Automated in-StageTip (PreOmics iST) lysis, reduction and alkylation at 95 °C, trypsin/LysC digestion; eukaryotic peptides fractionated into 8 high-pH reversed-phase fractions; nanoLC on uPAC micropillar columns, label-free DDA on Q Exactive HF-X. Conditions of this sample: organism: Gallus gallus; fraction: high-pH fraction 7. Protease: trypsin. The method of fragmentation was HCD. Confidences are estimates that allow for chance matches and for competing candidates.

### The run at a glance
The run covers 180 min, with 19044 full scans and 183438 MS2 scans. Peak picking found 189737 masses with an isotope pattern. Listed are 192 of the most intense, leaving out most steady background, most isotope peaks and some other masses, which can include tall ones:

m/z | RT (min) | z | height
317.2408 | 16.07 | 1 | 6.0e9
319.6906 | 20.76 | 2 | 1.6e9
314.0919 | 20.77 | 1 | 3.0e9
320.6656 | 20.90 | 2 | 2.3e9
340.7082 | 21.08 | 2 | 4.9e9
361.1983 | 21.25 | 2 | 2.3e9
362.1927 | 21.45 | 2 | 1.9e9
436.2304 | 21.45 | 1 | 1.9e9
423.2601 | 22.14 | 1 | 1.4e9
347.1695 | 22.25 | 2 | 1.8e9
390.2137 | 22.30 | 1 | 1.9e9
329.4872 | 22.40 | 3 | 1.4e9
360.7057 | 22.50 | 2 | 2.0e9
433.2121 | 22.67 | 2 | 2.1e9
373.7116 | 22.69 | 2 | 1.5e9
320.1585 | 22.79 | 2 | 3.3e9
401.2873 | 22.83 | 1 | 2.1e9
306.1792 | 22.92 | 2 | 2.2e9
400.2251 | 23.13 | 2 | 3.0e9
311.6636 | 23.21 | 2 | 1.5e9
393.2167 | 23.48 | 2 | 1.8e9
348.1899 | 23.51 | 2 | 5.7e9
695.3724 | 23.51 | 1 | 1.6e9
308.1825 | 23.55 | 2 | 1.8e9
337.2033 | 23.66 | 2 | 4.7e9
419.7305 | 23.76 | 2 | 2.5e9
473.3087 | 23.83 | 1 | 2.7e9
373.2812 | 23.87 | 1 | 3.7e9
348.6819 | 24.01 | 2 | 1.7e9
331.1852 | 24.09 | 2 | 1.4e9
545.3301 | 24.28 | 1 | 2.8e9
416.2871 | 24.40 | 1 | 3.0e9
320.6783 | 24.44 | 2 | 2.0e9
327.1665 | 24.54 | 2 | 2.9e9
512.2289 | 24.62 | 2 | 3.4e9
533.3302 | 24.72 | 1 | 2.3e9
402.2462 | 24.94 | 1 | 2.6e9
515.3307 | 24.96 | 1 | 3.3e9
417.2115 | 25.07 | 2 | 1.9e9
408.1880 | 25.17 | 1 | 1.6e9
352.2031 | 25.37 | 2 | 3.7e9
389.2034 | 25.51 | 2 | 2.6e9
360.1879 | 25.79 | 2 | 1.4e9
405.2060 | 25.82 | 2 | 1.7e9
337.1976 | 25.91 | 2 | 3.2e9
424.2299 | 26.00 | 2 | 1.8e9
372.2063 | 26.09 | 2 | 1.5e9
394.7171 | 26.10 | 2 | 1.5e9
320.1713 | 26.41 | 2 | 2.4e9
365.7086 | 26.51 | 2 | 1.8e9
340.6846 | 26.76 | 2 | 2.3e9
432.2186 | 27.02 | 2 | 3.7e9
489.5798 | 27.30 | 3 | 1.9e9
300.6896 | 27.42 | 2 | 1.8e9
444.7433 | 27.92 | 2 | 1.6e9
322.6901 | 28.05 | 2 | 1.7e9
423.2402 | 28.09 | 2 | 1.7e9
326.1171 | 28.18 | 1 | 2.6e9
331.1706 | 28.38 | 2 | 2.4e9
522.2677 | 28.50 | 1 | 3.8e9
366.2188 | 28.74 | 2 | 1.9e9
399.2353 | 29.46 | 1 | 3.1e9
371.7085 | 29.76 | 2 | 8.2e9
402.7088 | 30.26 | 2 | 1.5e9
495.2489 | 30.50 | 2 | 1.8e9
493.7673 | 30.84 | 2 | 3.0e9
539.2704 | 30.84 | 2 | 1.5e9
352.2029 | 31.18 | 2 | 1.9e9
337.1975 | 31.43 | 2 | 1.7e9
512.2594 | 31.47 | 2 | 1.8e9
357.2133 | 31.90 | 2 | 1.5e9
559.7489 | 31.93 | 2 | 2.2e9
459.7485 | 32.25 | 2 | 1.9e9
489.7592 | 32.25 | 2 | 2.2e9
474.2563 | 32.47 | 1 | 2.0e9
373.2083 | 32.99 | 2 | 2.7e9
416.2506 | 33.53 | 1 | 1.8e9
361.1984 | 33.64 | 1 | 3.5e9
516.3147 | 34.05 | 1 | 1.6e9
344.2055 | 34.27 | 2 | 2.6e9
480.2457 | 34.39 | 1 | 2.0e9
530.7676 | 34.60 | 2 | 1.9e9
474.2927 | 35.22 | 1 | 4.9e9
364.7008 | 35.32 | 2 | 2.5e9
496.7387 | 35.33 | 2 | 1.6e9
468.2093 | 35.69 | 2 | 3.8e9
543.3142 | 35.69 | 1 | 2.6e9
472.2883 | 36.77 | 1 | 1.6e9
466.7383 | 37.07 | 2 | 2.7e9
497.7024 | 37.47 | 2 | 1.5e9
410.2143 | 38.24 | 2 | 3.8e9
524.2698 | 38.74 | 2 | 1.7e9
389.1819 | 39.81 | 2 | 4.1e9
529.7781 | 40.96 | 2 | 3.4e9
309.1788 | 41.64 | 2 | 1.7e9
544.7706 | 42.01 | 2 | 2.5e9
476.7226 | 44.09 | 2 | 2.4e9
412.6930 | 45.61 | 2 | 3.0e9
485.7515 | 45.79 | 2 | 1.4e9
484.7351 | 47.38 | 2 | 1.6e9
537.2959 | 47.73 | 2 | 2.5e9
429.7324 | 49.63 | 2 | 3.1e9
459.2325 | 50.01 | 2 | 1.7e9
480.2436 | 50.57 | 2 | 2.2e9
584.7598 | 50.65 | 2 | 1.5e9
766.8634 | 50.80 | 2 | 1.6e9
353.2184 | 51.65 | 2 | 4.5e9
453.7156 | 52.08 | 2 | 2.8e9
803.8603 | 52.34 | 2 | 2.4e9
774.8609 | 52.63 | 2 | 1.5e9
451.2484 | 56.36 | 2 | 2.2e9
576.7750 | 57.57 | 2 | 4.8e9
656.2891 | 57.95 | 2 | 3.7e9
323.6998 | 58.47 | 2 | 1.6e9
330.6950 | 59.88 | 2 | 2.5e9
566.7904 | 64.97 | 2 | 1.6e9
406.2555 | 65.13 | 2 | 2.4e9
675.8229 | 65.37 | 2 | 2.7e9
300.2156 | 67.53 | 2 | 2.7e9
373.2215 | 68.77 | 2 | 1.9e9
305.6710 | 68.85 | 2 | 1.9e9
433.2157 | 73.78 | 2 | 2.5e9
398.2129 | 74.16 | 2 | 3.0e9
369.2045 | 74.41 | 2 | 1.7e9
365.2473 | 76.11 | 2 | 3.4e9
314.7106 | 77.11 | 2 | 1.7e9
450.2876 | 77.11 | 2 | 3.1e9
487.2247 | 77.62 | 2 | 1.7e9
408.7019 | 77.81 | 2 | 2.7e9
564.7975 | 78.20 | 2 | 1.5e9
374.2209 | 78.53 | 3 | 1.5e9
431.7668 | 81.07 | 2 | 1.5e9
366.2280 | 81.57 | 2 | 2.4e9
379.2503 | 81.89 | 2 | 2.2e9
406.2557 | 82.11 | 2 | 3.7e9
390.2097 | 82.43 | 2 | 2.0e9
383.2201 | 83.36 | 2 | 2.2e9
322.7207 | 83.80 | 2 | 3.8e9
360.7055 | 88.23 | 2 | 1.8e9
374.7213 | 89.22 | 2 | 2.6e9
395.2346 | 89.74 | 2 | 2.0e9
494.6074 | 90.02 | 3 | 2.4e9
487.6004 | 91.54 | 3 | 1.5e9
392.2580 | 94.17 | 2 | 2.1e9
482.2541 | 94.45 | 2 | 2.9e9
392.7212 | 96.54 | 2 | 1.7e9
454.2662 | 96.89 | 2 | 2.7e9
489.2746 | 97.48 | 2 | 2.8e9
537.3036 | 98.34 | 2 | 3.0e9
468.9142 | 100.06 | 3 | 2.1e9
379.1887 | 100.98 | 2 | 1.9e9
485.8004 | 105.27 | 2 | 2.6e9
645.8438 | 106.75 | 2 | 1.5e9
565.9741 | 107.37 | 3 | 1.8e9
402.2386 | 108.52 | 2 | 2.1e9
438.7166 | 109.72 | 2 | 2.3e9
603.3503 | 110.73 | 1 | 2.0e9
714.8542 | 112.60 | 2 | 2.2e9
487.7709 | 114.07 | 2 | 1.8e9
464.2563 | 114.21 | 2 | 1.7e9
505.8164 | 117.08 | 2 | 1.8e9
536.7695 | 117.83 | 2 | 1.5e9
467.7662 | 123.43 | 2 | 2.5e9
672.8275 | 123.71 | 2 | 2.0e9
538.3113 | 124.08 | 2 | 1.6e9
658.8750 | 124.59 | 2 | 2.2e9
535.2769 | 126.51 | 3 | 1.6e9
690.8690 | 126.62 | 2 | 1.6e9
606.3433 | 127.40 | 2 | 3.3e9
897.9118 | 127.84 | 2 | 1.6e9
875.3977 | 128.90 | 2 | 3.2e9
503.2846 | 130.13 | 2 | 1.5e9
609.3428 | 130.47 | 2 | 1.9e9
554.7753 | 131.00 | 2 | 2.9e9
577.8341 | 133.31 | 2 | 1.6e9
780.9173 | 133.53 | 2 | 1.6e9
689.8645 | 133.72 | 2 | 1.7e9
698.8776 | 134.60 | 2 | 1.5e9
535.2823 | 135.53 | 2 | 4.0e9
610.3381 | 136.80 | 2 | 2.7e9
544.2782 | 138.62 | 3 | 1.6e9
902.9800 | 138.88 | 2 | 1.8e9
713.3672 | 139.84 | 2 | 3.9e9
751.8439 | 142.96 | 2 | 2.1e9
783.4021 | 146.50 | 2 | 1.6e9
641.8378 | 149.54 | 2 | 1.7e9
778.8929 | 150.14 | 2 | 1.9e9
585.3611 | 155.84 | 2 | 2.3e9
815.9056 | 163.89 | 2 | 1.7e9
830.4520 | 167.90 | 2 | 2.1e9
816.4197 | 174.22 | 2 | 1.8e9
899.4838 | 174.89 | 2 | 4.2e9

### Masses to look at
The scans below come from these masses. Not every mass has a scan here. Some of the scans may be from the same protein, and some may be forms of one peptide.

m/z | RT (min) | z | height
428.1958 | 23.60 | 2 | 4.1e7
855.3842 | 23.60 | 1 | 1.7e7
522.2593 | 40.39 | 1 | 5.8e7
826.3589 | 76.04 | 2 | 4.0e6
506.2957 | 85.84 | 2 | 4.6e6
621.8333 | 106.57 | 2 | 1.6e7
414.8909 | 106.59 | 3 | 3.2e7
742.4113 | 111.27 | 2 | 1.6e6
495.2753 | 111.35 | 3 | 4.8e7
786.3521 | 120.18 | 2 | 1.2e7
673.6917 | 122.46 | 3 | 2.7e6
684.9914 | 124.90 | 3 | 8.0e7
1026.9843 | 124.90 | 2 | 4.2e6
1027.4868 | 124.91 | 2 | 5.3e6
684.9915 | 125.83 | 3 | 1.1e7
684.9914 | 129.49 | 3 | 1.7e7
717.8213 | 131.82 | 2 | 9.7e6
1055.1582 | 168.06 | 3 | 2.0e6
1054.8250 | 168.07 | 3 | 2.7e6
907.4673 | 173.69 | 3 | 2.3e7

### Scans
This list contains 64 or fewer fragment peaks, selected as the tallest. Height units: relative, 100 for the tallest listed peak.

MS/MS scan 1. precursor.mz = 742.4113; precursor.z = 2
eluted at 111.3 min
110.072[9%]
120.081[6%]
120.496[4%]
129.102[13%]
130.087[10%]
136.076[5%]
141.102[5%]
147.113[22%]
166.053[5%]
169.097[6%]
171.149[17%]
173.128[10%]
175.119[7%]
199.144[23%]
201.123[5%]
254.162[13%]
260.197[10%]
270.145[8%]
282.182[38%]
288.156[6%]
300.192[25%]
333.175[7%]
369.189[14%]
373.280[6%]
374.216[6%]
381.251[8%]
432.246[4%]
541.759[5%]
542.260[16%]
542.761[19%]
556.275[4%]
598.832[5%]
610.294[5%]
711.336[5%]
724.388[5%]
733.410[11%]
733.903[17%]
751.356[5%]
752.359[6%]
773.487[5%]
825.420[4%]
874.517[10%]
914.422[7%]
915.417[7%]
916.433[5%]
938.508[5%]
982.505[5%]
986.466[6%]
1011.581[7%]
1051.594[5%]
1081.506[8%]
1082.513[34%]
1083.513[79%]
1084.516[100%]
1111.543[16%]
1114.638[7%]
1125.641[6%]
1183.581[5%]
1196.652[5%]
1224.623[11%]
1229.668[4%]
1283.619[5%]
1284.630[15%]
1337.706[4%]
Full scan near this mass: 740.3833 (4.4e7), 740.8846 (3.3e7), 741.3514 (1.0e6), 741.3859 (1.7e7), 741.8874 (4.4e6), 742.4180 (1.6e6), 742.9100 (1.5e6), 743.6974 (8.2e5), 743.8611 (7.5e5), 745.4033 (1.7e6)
Peak identities: y1 (147.113); y2 (260.197); y3 (373.280); y7 (773.487); y8 (874.517); y9 (1011.581); y10 (1125.641); y11 (1196.652); y11^2 (598.832); b3 (288.156); b6 (610.294); b7 (711.336); b10 (982.505); b11 (1111.543); b11^2 (556.275); b12 (1224.623); b13 (1337.706); y1-H2O (129.102); y1-NH3 (130.087); b3-H2O (270.145); precursor-H2O^2 (733.410); precursor-NH3^2 (733.903); immonium H (110.072)
Best match: SSLANHTSIAELIK
Confidence in the match: confident, 99%
Not ruled out: none
Source protein: Vacuolar protein sorting-associated protein 33A (VPS33A, A0A8V0ZXT5)

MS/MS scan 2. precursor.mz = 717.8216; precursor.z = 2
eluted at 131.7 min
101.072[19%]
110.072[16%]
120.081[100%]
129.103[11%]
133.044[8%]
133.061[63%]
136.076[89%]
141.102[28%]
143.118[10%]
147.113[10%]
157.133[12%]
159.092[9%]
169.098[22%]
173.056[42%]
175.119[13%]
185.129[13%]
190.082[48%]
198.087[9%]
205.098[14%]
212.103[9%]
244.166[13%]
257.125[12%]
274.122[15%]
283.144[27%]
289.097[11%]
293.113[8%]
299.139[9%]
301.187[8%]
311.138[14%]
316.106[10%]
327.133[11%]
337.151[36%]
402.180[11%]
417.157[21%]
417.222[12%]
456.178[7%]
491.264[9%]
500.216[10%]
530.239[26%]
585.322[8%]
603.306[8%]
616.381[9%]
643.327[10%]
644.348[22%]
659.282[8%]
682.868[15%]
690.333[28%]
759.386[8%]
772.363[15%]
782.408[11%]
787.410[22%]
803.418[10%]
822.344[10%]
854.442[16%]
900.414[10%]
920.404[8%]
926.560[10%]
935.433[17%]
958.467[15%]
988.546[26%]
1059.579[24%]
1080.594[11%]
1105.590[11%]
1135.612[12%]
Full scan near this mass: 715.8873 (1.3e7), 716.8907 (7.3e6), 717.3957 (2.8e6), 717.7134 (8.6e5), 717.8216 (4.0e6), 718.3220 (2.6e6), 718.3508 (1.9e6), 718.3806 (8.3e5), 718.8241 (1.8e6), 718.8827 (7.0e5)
Peak identities: y1 (133.061); y2 (190.082); y3 (337.151); y4 (500.216); b2 (274.122); b3 (402.180); b4 (530.239); b5 (643.327); b6 (772.363); b7 (935.433); y2-NH3 (173.056); int FG (205.098); int QQ (257.125); int YF-CO (283.144); int C[Carbamidomethyl]Q (289.097); int EY (293.113); int YY-CO (299.139); int YF (311.138); int YY (327.133); int C[Carbamidomethyl]QQ (417.157); int EYY (456.178); immonium Q (101.072); immonium F (120.081); immonium C(cam) (133.044); immonium Y (136.076)
Best match: IC[Carbamidomethyl]QQIEYYFGN
Confidence in the match: confident, 99%
Not ruled out: none
Source protein: Sjogren syndrome antigen B (SSB, A0A8V0ZTE2)

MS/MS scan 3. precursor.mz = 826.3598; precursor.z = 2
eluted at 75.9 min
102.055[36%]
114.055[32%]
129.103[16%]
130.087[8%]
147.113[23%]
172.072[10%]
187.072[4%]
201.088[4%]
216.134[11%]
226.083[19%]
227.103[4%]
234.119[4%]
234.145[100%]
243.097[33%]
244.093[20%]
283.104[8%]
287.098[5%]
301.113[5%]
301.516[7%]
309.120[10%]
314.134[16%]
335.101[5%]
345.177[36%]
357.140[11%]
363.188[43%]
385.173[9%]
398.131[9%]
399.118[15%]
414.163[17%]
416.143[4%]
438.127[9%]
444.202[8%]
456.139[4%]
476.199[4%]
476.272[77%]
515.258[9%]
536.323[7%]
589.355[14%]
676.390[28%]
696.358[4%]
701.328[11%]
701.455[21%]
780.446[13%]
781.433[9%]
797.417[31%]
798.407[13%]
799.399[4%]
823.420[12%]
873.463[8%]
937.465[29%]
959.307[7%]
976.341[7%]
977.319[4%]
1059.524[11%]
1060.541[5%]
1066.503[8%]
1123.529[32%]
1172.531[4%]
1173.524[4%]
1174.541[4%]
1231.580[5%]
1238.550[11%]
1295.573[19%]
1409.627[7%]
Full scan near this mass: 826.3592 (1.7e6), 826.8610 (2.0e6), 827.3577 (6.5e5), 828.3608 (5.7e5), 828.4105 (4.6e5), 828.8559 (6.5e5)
Peak identities: y1 (147.113); y2 (234.145); y3 (363.188); y4 (476.272); y5 (589.355); y6 (676.390); y7 (823.420); y8 (937.465); y9 (1066.503); y10 (1123.529); y11 (1238.550); y12 (1295.573); y13 (1409.627); b1 (114.055); b2 (243.097); b3 (357.140); b4 (414.163); b9 (976.341); y1-H2O (129.103); y1-NH3 (130.087); y2-H2O (216.134); y3-H2O (345.177); y8-CH4SO (873.463); y12-CH4SO (1231.580); b9-NH3 (959.307); int NG (172.072); int GE (187.072); int EN-H2O (226.083); int EN (244.093); int ENG-H2O (283.104); int NGD (287.098); int ENG (301.113); int ENGD (416.143); immonium E (102.055)
Best match: [Acetyl]-AENGDGENM[Oxidation]SILESK
Confidence in the match: confident, 99%
Not ruled out: none
Source protein: Sjogren syndrome antigen B (SSB, A0A8V0ZTE2)

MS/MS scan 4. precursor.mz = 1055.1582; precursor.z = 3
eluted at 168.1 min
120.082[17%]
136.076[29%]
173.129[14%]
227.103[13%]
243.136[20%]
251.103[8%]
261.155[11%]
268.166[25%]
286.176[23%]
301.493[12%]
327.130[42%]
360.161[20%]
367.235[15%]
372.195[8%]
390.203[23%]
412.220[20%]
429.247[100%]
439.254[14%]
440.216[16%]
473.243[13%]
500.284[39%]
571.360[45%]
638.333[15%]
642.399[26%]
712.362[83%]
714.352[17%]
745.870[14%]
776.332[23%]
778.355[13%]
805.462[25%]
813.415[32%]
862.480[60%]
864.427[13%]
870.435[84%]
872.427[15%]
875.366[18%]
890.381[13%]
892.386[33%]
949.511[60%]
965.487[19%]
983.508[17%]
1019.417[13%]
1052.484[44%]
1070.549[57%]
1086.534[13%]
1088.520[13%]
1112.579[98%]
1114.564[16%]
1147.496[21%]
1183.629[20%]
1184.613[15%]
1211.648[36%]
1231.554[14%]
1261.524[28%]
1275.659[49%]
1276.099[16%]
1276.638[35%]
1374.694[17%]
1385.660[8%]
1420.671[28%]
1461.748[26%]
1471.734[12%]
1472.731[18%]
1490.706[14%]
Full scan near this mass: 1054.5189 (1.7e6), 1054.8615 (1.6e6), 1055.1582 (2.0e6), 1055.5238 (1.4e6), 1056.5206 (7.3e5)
Peak identities: y5 (571.360); y6 (642.399); y7 (805.462); y8 (862.480); y9 (949.511); y10 (1112.579); y11 (1211.648); y12 (1374.694); y13 (1461.748); b6 (776.332); b7 (890.381); b8 (1019.417); b10 (1261.524); int PND (327.130); int PNDI (440.216); immonium Y (136.076)
Best match: LWM[Oxidation]DDVNEQNPNDISYVYSGYAPLSVR via the M+2 peak
Confidence in the match: confident, 98%
Not ruled out: none
Source protein: Vacuolar protein sorting-associated protein 33A (VPS33A, A0A8V0ZXT5)

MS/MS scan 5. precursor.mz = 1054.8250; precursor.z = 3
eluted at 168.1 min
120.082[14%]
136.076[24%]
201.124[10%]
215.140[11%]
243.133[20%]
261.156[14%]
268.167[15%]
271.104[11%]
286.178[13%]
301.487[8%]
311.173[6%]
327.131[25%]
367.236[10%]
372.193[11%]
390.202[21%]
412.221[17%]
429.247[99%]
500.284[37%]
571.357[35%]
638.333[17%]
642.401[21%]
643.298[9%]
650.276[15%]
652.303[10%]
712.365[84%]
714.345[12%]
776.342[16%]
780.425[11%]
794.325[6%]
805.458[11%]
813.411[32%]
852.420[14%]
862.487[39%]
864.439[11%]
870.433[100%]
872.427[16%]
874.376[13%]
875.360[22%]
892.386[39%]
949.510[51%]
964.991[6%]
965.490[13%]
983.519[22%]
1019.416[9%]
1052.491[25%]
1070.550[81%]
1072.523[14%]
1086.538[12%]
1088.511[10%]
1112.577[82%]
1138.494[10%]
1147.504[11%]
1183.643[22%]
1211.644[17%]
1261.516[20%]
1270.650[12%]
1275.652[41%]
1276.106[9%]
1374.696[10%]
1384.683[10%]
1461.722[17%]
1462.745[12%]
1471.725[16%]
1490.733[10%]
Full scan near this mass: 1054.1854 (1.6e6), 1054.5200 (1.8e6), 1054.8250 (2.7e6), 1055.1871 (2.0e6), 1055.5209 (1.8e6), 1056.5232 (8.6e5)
Peak identities: y5 (571.357); y5^2 (286.178); y6 (642.401); y7 (805.458); y8 (862.487); y9 (949.510); y10 (1112.577); y11 (1211.644); y12 (1374.696); y13 (1461.722); b8 (1019.416); b10 (1261.516); int PND (327.131); immonium Y (136.076)
Best match: LWM[Oxidation]DDVNEQNPNDISYVYSGYAPLSVR via the M+1 peak
Confidence in the match: probable, 90%
Not ruled out: none
Source protein: Vacuolar protein sorting-associated protein 33A (VPS33A, A0A8V0ZXT5)

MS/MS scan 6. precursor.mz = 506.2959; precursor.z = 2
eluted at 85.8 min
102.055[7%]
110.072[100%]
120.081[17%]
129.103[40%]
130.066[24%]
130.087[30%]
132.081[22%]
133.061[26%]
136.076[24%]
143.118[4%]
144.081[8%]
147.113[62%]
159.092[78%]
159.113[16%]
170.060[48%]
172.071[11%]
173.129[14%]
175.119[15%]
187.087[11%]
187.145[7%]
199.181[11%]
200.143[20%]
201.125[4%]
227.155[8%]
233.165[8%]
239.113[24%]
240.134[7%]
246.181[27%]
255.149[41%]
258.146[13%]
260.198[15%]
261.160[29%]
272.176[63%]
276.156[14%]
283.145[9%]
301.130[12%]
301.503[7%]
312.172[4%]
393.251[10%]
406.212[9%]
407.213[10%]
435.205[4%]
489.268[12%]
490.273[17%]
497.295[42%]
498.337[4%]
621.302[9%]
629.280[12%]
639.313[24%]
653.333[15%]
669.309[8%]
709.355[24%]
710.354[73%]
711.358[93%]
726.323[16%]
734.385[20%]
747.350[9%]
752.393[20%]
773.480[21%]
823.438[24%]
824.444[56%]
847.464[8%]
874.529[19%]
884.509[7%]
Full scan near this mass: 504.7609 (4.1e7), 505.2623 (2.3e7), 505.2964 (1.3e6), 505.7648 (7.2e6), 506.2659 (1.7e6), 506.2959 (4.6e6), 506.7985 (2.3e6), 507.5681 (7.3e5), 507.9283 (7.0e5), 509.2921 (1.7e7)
Compared with scan 1, this peptide measures about 472.23 Da lighter. Shared peaks include scan 1's y1, y2, y7 and y8. Moved by the same mass: that scan's b11 to 639.313 (b6 here), b12 to 752.393 (b7 here).
Peak identities: y1 (147.113); y2 (260.198); y7 (773.480); y8 (874.529); b2 (239.113); b6 (639.313); b7 (752.393); y1-H2O (129.103); y1-NH3 (130.087); b6-H2O (621.302); b7-H2O (734.385); b8-H2O (847.464); precursor-H2O^2 (497.295); immonium E (102.055); immonium H (110.072)
Best match: HTSIAELIK
Confidence in the match: confident, 99%
Not ruled out: none
Source protein: Vacuolar protein sorting-associated protein 33A (VPS33A, A0A8V0ZXT5)

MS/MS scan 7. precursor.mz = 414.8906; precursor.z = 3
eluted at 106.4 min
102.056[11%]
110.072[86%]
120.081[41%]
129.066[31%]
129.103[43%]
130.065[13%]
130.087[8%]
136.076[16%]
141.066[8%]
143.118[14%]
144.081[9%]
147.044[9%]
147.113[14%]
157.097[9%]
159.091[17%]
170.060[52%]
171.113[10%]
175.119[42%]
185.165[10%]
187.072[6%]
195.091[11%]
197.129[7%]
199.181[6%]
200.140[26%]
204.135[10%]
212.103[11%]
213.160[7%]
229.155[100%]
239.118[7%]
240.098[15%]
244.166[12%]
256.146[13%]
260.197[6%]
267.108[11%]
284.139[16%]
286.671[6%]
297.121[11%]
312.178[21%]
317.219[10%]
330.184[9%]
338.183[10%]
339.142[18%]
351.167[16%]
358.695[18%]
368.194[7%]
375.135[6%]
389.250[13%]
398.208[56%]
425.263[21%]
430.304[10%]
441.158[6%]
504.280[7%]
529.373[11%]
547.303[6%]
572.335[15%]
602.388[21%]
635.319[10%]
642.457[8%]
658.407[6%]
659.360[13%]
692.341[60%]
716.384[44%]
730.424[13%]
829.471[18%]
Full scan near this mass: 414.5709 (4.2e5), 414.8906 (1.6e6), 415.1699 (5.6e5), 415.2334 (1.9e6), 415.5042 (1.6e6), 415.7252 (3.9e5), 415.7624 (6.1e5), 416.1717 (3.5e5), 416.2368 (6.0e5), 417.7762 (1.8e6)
Peak identities: y1 (175.119); y2 (312.178); y3 (425.263); y4 (572.335); y4^2 (286.671); y5 (659.360); y5^2 (330.184); y6 (716.384); y6^2 (358.695); y7 (829.471); b2-H2O (240.098); b3-H2O (297.121); a1 (102.056); immonium H (110.072); immonium F (120.081)
Best match: EQGVLGSFIHR
Confidence in the match: confident, 98%
Not ruled out: none
Source protein: Vacuolar protein sorting-associated protein 33A (VPS33A, A0A8V0ZXT5)

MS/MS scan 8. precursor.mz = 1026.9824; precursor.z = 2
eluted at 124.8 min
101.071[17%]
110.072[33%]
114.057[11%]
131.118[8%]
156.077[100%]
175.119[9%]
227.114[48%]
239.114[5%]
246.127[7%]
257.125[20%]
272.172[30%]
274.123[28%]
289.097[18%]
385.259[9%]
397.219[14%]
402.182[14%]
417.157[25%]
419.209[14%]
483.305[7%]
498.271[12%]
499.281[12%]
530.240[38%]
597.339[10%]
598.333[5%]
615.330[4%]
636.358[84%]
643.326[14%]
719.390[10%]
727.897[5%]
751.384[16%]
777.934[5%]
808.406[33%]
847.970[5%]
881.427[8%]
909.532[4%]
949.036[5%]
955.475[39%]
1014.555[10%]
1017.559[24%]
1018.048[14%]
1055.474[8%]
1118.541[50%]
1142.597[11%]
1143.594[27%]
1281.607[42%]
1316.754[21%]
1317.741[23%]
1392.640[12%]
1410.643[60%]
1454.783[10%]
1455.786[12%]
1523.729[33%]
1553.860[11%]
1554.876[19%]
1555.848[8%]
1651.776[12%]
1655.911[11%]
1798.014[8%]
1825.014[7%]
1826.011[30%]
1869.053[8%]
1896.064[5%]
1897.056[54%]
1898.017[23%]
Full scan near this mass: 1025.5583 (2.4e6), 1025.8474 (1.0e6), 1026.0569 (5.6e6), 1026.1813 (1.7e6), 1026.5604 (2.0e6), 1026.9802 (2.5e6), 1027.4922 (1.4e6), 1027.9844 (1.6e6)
Compared with scan 2, the neutral mass is about 618.32 Da heavier. Recurring here: that scan's b2, b3, b4 and b5. Shifted by that mass: scan 2's y1 to 751.384 (y6 here), y2 to 808.406 (y7 here), y3 to 955.475 (y8 here), y4 to 1118.541 (y9 here).
Peak identities: y1 (175.119); y2 (272.172); y3 (385.259); y5 (636.358); y6 (751.384); y7 (808.406); y8 (955.475); y9 (1118.541); y10 (1281.607); y11 (1410.643); y12 (1523.729); y13 (1651.776); b2 (274.123); b3 (402.182); b4 (530.240); b5 (643.326); y11-H2O (1392.640); y14-H2O^2 (881.427); a2 (246.127); a5 (615.330); int QQ (257.125); int C[Carbamidomethyl]Q (289.097); int C[Carbamidomethyl]QQ (417.157); immonium Q (101.071); immonium H (110.072)
Best match: IC[Carbamidomethyl]QQIEYYFGN[Deamidated]HNLPR
Confidence in the match: confident, 98%
Not ruled out: none
Source protein: Sjogren syndrome antigen B (SSB, A0A8V0ZTE2)

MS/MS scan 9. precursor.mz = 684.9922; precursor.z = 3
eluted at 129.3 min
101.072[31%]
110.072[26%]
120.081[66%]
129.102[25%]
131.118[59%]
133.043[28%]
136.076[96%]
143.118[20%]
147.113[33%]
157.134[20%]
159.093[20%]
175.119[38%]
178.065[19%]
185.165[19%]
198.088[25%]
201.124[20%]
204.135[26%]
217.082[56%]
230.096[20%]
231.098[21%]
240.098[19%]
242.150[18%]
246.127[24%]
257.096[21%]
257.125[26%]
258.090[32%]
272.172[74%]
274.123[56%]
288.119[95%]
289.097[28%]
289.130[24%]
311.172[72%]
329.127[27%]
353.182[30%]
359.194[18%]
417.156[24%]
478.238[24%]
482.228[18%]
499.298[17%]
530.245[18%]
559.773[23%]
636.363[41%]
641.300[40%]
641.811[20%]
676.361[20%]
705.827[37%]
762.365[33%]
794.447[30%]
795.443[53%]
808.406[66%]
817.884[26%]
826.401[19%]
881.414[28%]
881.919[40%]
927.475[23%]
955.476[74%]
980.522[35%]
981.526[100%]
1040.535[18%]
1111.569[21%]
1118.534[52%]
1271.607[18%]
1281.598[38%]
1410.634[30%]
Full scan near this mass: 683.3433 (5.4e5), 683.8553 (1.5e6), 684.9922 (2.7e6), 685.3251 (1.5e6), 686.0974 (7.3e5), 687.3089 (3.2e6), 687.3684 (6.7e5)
The same neutral mass as scan 8, at another charge, but 5 min later. Recurring here: scan 8's y1, y2, y5, y7, y8, y9, y10 and y11.
Peak identities: y1 (175.119); y2 (272.172); y4 (499.298); y5 (636.363); y7 (808.406); y8 (955.476); y8^2 (478.238); y9 (1118.534); y9^2 (559.773); y10 (1281.598); y10^2 (641.300); y11 (1410.634); y11^2 (705.827); y12^2 (762.365); y13^2 (826.401); b2 (274.123); b4 (530.245); y13-NH3^2 (817.884); y14-H2O^2 (881.414); y14-NH3^2 (881.919); a2 (246.127); int QI (242.150); int QQ (257.125); int C[Carbamidomethyl]Q (289.097); int C[Carbamidomethyl]QQ (417.156); immonium Q (101.072); immonium H (110.072); immonium F (120.081); immonium C(cam) (133.043); immonium Y (136.076)
Best match: IC[Carbamidomethyl]QQIEYYFGN[Deamidated]HNLPR
Confidence in the match: confident, 98%
Not ruled out: none
Source protein: Sjogren syndrome antigen B (SSB, A0A8V0ZTE2)

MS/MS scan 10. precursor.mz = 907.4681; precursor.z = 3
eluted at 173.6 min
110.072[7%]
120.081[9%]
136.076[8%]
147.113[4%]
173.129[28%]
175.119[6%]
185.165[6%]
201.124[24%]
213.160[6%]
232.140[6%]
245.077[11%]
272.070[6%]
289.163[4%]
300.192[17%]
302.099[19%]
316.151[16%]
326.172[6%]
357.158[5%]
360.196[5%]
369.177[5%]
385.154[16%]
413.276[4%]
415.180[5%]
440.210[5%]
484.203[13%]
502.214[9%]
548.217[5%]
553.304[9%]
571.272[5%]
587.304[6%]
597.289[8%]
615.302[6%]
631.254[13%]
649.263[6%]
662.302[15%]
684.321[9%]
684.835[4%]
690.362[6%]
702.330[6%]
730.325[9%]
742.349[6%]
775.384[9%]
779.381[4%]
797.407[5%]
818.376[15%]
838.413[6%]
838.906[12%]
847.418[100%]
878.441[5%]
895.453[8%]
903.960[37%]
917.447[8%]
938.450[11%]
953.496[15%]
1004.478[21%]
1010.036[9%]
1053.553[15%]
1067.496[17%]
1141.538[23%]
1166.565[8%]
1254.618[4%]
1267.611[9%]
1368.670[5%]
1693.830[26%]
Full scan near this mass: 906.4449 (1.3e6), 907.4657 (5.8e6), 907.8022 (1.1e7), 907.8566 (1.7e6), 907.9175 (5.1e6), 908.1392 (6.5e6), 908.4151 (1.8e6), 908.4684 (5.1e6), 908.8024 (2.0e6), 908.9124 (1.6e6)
Peak identities: y1 (175.119); y2 (232.140); y7 (818.376); y8 (917.447); y9 (1004.478); y10 (1141.538); y10^2 (571.272); y11 (1254.618); y12 (1368.670); y12^2 (684.835); y13^2 (742.349); y15 (1693.830); y15^2 (847.418); y16^2 (903.960); y17^2 (953.496); y18^2 (1010.036); y19^2 (1053.553); b2 (201.124); b3 (316.151); b5 (502.214); b6 (615.302); b7 (702.330); y15-H2O^2 (838.413); y15-NH3^2 (838.906); y16-NH3^2 (895.453); b5-H2O (484.203); b6-H2O (597.289); b7-H2O (684.321); b8-H2O (797.407); a2 (173.129); a6 (587.304); int LV-CO (185.165); int LV (213.160); int DE (245.077); int SLV (300.192); int DEG (302.099); int PLD (326.172); int LSLV (413.276); int LDEG (415.180); int PLDNIH (690.362); immonium H (110.072)
Best match: SLDEGLSLVIPLDNIHSVSQQNEGR
Confidence in the match: confident, 99%
Not ruled out: none
Source protein: Transmembrane protein 43 (TMEM43, E1BUH7)

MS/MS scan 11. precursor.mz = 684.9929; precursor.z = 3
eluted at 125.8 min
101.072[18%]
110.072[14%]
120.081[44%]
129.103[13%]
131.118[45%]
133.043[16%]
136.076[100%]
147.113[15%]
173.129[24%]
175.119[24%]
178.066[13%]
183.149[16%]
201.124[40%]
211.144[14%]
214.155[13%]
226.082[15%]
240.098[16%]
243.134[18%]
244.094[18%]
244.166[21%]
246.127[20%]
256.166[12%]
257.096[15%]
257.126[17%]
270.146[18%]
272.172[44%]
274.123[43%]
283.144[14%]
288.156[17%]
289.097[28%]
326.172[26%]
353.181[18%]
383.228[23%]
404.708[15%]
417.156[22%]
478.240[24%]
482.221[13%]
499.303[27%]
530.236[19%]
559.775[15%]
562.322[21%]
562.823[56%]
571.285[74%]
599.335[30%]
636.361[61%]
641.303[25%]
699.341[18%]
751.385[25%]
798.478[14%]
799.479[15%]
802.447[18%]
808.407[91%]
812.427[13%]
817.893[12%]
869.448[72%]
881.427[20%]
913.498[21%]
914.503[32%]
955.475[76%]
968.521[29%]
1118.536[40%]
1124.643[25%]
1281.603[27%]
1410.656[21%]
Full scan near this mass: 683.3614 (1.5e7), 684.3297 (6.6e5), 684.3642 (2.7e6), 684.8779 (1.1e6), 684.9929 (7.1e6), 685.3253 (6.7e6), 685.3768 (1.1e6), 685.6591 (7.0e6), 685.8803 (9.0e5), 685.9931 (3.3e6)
The same precursor as scan 9, but 4 min earlier. Recurring here: that scan's y7, y8, y8^2, y9, y9^2, y10, y10^2 and y11.
Peak identities: y1 (175.119); y2 (272.172); y4 (499.303); y5 (636.361); y6 (751.385); y7 (808.407); y7^2 (404.708); y8 (955.475); y8^2 (478.240); y9 (1118.536); y9^2 (559.775); y10 (1281.603); y10^2 (641.303); y11 (1410.656); b2 (274.123); b4 (530.236); y13-NH3^2 (817.893); y14-H2O^2 (881.427); a2 (246.127); int LP-CO (183.149); int LP (211.144); int IE (243.134); int QQ (257.126); int C[Carbamidomethyl]Q (289.097); int C[Carbamidomethyl]QQ (417.156); immonium Q (101.072); immonium H (110.072); immonium F (120.081); immonium C(cam) (133.043); immonium Y (136.076)
Best match: IC[Carbamidomethyl]QQIEYYFGN[Deamidated]HNLPR
Confidence in the match: confident, 99%
Not ruled out: none
Source protein: Sjogren syndrome antigen B (SSB, A0A8V0ZTE2)

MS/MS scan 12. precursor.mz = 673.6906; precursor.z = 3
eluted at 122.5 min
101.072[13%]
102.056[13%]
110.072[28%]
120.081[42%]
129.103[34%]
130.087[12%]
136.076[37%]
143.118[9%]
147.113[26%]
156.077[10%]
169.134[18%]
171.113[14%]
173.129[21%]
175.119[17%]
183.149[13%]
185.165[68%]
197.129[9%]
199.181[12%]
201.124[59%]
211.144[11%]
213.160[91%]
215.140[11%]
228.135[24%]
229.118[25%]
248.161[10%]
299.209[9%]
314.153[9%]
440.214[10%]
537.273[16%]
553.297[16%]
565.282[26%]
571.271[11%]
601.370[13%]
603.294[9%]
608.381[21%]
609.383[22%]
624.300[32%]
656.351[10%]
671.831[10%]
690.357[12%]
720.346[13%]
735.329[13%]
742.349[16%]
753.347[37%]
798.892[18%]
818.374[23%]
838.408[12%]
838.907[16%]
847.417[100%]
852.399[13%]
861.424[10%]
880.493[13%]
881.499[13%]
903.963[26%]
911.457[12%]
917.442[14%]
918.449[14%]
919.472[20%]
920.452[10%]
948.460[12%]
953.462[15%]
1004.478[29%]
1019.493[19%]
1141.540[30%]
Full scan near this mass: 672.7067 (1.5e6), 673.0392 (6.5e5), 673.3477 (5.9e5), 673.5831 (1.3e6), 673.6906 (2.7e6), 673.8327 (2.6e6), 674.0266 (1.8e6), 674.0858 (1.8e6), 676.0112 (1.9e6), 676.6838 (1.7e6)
Against scan 10, this peptide measures about 701.33 Da lighter. The peaks in common include scan 10's y7, y8, y9, y10, y10^2, y13^2, y15^2 and y16^2.
Peak identities: y1 (175.119); y7 (818.374); y8 (917.442); y9 (1004.478); y10 (1141.540); y10^2 (571.271); y13^2 (742.349); y14^2 (798.892); y15^2 (847.417); y15^3 (565.282); y16^2 (903.963); b2 (213.160); y15-H2O^2 (838.408); y15-NH3^2 (838.907); a2 (185.165); int PLDN (440.214); int PLDNI (553.297); int PLDNIH (690.357); immonium Q (101.072); immonium E (102.056); immonium H (110.072); y8 M+1 (918.449)
Best match: LVIPLDNIHSVSQQNEGR
Confidence in the match: confident, 99%
Not ruled out: none
Source protein: Transmembrane protein 43 (TMEM43, E1BUH7)

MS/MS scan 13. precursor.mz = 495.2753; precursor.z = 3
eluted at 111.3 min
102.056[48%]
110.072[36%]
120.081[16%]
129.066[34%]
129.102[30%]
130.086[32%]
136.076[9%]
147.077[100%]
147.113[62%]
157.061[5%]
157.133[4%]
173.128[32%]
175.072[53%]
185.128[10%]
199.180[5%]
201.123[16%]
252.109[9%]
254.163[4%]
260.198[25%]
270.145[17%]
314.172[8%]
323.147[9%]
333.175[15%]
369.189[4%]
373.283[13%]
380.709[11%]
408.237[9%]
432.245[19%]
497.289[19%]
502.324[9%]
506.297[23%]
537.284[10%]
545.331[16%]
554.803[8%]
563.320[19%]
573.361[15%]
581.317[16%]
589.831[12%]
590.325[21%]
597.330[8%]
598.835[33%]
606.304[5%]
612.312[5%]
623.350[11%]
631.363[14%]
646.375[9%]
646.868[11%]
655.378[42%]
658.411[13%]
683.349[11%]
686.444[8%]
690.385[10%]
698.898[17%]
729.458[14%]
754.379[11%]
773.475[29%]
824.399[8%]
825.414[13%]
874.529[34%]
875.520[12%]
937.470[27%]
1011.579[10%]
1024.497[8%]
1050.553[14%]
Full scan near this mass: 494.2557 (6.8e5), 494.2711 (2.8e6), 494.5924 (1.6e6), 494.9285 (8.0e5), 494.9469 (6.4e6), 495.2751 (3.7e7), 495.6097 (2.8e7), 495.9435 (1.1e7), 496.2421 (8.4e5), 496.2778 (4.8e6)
Same neutral mass as scan 1, at another charge and at about the same time. Recurring here: that scan's y1, y2, y3, y7, y8, y9 and y11^2.
Peak identities: y1 (147.113); y2 (260.198); y3 (373.283); y4 (502.324); y5 (573.361); y6 (686.444); y7 (773.475); y8 (874.529); y9 (1011.579); y9^2 (506.297); y10^2 (563.320); y11^2 (598.835); y12^2 (655.378); y13^2 (698.898); b2 (175.072); y1-H2O (129.102); y1-NH3 (130.086); y9-H2O^2 (497.289); y10-NH3^2 (554.803); y11-H2O^2 (589.831); y11-NH3^2 (590.325); y12-H2O^2 (646.375); y12-NH3^2 (646.868); y13-NH3^2 (690.385); b2-H2O (157.061); b3-H2O (270.145); a2 (147.077); int LA-CO (157.133); int SL-CO (173.128); int LA (185.128); int SL (201.123); int NH (252.109); int IAE (314.172); int ANH (323.147); immonium E (102.056); immonium H (110.072)
Best match: SSLANHTSIAELIK
Confidence in the match: confident, 99%
Not ruled out: none
Source protein: Vacuolar protein sorting-associated protein 33A (VPS33A, A0A8V0ZXT5)

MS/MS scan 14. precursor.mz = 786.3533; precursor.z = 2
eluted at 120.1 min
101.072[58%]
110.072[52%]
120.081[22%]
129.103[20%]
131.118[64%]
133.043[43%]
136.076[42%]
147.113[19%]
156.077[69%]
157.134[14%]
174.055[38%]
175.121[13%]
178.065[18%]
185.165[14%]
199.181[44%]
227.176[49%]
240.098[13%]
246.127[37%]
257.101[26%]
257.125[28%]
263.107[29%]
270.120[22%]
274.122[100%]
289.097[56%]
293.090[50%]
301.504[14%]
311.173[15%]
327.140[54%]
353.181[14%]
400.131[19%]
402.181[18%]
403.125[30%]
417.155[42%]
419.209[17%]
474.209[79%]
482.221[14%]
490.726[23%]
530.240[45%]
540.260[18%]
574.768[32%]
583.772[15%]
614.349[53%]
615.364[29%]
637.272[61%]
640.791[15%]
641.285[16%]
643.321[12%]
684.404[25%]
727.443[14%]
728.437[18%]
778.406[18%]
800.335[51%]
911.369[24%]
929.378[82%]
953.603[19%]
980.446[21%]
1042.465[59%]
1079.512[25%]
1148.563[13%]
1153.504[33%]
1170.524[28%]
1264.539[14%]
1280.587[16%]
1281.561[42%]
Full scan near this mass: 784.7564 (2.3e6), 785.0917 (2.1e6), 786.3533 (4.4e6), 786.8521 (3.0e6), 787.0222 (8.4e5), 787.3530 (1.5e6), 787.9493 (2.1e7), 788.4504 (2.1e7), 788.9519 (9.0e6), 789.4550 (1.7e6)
Against scan 2, this peptide measures about 137.06 Da heavier. The peaks in common include scan 2's b2, b3, b4 and b5. Shifted by that mass: that scan's y1 to 270.120 (y2 here), y2 to 327.140 (y3 here), y3 to 474.209 (y4 here), y4 to 637.272 (y5 here).
Peak identities: y1 (156.077); y2 (270.120); y3 (327.140); y4 (474.209); y5 (637.272); y6 (800.335); y7 (929.378); y8 (1042.465); y9 (1170.524); b2 (274.122); b3 (402.181); b4 (530.240); b5 (643.321); y7-H2O (911.369); y9-NH3 (1153.504); y10-NH3 (1281.561); y10-H2O^2 (640.791); y10-NH3^2 (641.285); a2 (246.127); int QQ (257.125); int C[Carbamidomethyl]Q (289.097); int C[Carbamidomethyl]QQ (417.155); immonium Q (101.072); immonium H (110.072); immonium F (120.081); immonium C(cam) (133.043); immonium Y (136.076)
Best match: IC[Carbamidomethyl]QQIEYYFGNH
Confidence in the match: confident, 99%
Not ruled out: none
Source protein: Sjogren syndrome antigen B (SSB, A0A8V0ZTE2)

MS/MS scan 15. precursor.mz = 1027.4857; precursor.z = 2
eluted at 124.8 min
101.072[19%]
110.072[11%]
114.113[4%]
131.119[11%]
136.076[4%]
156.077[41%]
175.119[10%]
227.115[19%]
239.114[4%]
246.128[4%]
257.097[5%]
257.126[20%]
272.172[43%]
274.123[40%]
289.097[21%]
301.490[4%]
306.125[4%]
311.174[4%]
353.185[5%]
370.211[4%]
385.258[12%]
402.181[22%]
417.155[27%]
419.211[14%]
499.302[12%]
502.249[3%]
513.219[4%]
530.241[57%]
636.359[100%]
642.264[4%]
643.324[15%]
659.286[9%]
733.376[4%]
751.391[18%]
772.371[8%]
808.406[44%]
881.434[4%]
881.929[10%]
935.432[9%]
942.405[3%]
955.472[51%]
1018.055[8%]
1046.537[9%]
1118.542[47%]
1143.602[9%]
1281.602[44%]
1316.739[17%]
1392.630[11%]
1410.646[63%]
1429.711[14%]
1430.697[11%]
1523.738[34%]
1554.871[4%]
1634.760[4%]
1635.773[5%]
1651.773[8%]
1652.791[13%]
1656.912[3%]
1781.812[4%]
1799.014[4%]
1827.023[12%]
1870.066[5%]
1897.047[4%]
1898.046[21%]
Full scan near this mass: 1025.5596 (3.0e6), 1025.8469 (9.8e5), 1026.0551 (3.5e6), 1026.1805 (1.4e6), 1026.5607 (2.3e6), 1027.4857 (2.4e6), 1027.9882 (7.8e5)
Peak identities: y1 (175.119); y2 (272.172); y3 (385.258); y4 (499.302); y5 (636.359); y6 (751.391); y7 (808.406); y8 (955.472); y9 (1118.542); y10 (1281.602); y11 (1410.646); y12 (1523.738); b2 (274.123); b3 (402.181); b4 (530.241); b5 (643.324); b6 (772.371); b7 (935.432); b14 (1781.812); y11-H2O (1392.630); y13-NH3 (1634.760); b4-NH3 (513.219); a2 (246.128); a4 (502.249); int QQ (257.126); int C[Carbamidomethyl]Q (289.097); int QQI (370.211); int C[Carbamidomethyl]QQ (417.155); immonium Q (101.072); immonium H (110.072); immonium Y (136.076); y13-NH3 M+1 (1635.773)
Best match: IC[Carbamidomethyl]QQIEYYFGN[Deamidated]HNLPR via the M+1 peak
Confidence in the match: probable, 90%
Not ruled out: none
Source protein: Sjogren syndrome antigen B (SSB, A0A8V0ZTE2)

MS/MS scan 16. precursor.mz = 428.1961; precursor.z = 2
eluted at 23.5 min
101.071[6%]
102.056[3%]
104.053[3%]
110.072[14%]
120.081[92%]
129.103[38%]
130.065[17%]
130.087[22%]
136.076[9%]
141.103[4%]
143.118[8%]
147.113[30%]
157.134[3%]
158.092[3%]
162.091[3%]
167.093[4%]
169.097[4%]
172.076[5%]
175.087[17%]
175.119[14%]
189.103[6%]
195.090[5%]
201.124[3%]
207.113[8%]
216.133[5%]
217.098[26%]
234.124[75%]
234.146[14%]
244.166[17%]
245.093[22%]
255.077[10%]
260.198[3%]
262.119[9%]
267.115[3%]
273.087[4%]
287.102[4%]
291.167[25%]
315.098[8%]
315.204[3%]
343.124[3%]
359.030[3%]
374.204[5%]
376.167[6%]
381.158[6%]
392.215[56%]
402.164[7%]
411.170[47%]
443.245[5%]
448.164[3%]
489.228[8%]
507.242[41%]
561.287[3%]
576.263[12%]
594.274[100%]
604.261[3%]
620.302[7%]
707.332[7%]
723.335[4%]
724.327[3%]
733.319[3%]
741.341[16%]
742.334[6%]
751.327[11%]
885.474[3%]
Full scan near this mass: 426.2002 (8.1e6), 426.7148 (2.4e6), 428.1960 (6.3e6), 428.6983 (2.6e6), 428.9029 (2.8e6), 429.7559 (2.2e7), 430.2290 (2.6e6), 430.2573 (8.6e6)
Peak identities: y1 (147.113); y2 (234.146); y3 (291.167); y4 (392.215); y5 (507.242); y6 (594.274); y7 (741.341); b2 (262.119); y1-H2O (129.103); y1-NH3 (130.087); y2-H2O (216.133); y4-H2O (374.204); y5-H2O (489.228); y6-H2O (576.263); y7-H2O (723.335); b2-NH3 (245.093); a2 (234.124); immonium F (120.081)
Best match: NFSDTGSK
Confidence in the match: confident, 99%
Not ruled out: none
Source protein: Transmembrane protein 43 (TMEM43, E1BUH7)

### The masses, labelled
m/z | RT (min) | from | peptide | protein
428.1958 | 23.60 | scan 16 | NFSDTGSK | TMEM43
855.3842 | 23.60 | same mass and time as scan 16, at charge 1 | NFSDTGSK | TMEM43
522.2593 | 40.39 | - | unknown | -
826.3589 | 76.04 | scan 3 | [Acetyl]-AENGDGENM[Oxidation]SILESK | SSB
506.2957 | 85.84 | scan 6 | HTSIAELIK | VPS33A
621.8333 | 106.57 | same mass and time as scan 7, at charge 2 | EQGVLGSFIHR | VPS33A
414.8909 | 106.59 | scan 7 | EQGVLGSFIHR | VPS33A
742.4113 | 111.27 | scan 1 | SSLANHTSIAELIK | VPS33A
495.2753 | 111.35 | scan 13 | SSLANHTSIAELIK | VPS33A
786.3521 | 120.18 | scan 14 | IC[Carbamidomethyl]QQIEYYFGNH | SSB
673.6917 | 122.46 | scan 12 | LVIPLDNIHSVSQQNEGR | TMEM43
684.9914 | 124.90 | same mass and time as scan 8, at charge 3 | IC[Carbamidomethyl]QQIEYYFGN[Deamidated]HNLPR | SSB
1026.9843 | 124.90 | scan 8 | IC[Carbamidomethyl]QQIEYYFGN[Deamidated]HNLPR | SSB
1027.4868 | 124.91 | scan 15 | IC[Carbamidomethyl]QQIEYYFGN[Deamidated]HNLPR via the M+1 peak | SSB
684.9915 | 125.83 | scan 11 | IC[Carbamidomethyl]QQIEYYFGN[Deamidated]HNLPR | SSB
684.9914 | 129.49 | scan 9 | IC[Carbamidomethyl]QQIEYYFGN[Deamidated]HNLPR | SSB
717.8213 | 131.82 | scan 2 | IC[Carbamidomethyl]QQIEYYFGN | SSB
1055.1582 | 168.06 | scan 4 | LWM[Oxidation]DDVNEQNPNDISYVYSGYAPLSVR via the M+2 peak | VPS33A
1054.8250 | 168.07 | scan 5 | LWM[Oxidation]DDVNEQNPNDISYVYSGYAPLSVR via the M+1 peak | VPS33A
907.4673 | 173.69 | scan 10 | SLDEGLSLVIPLDNIHSVSQQNEGR | TMEM43

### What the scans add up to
- Scans 1, 4, 5, 6, 7 and 13: 4 peptides of Vacuolar protein sorting-associated protein 33A (VPS33A, A0A8V0ZXT5). These scans cover residues 128-138, 350-363 and 473-499 of its 601 residues.
- Scans 2, 3, 8, 9, 11, 14 and 15: 4 peptides of Sjogren syndrome antigen B (SSB, A0A8V0ZTE2). These scans cover residues 2-32 of its 404 residues.
- Scans 10, 12 and 16: 3 peptides of Transmembrane protein 43 (TMEM43, E1BUH7). These scans cover residues 4-11 and 63-87 of its 400 residues.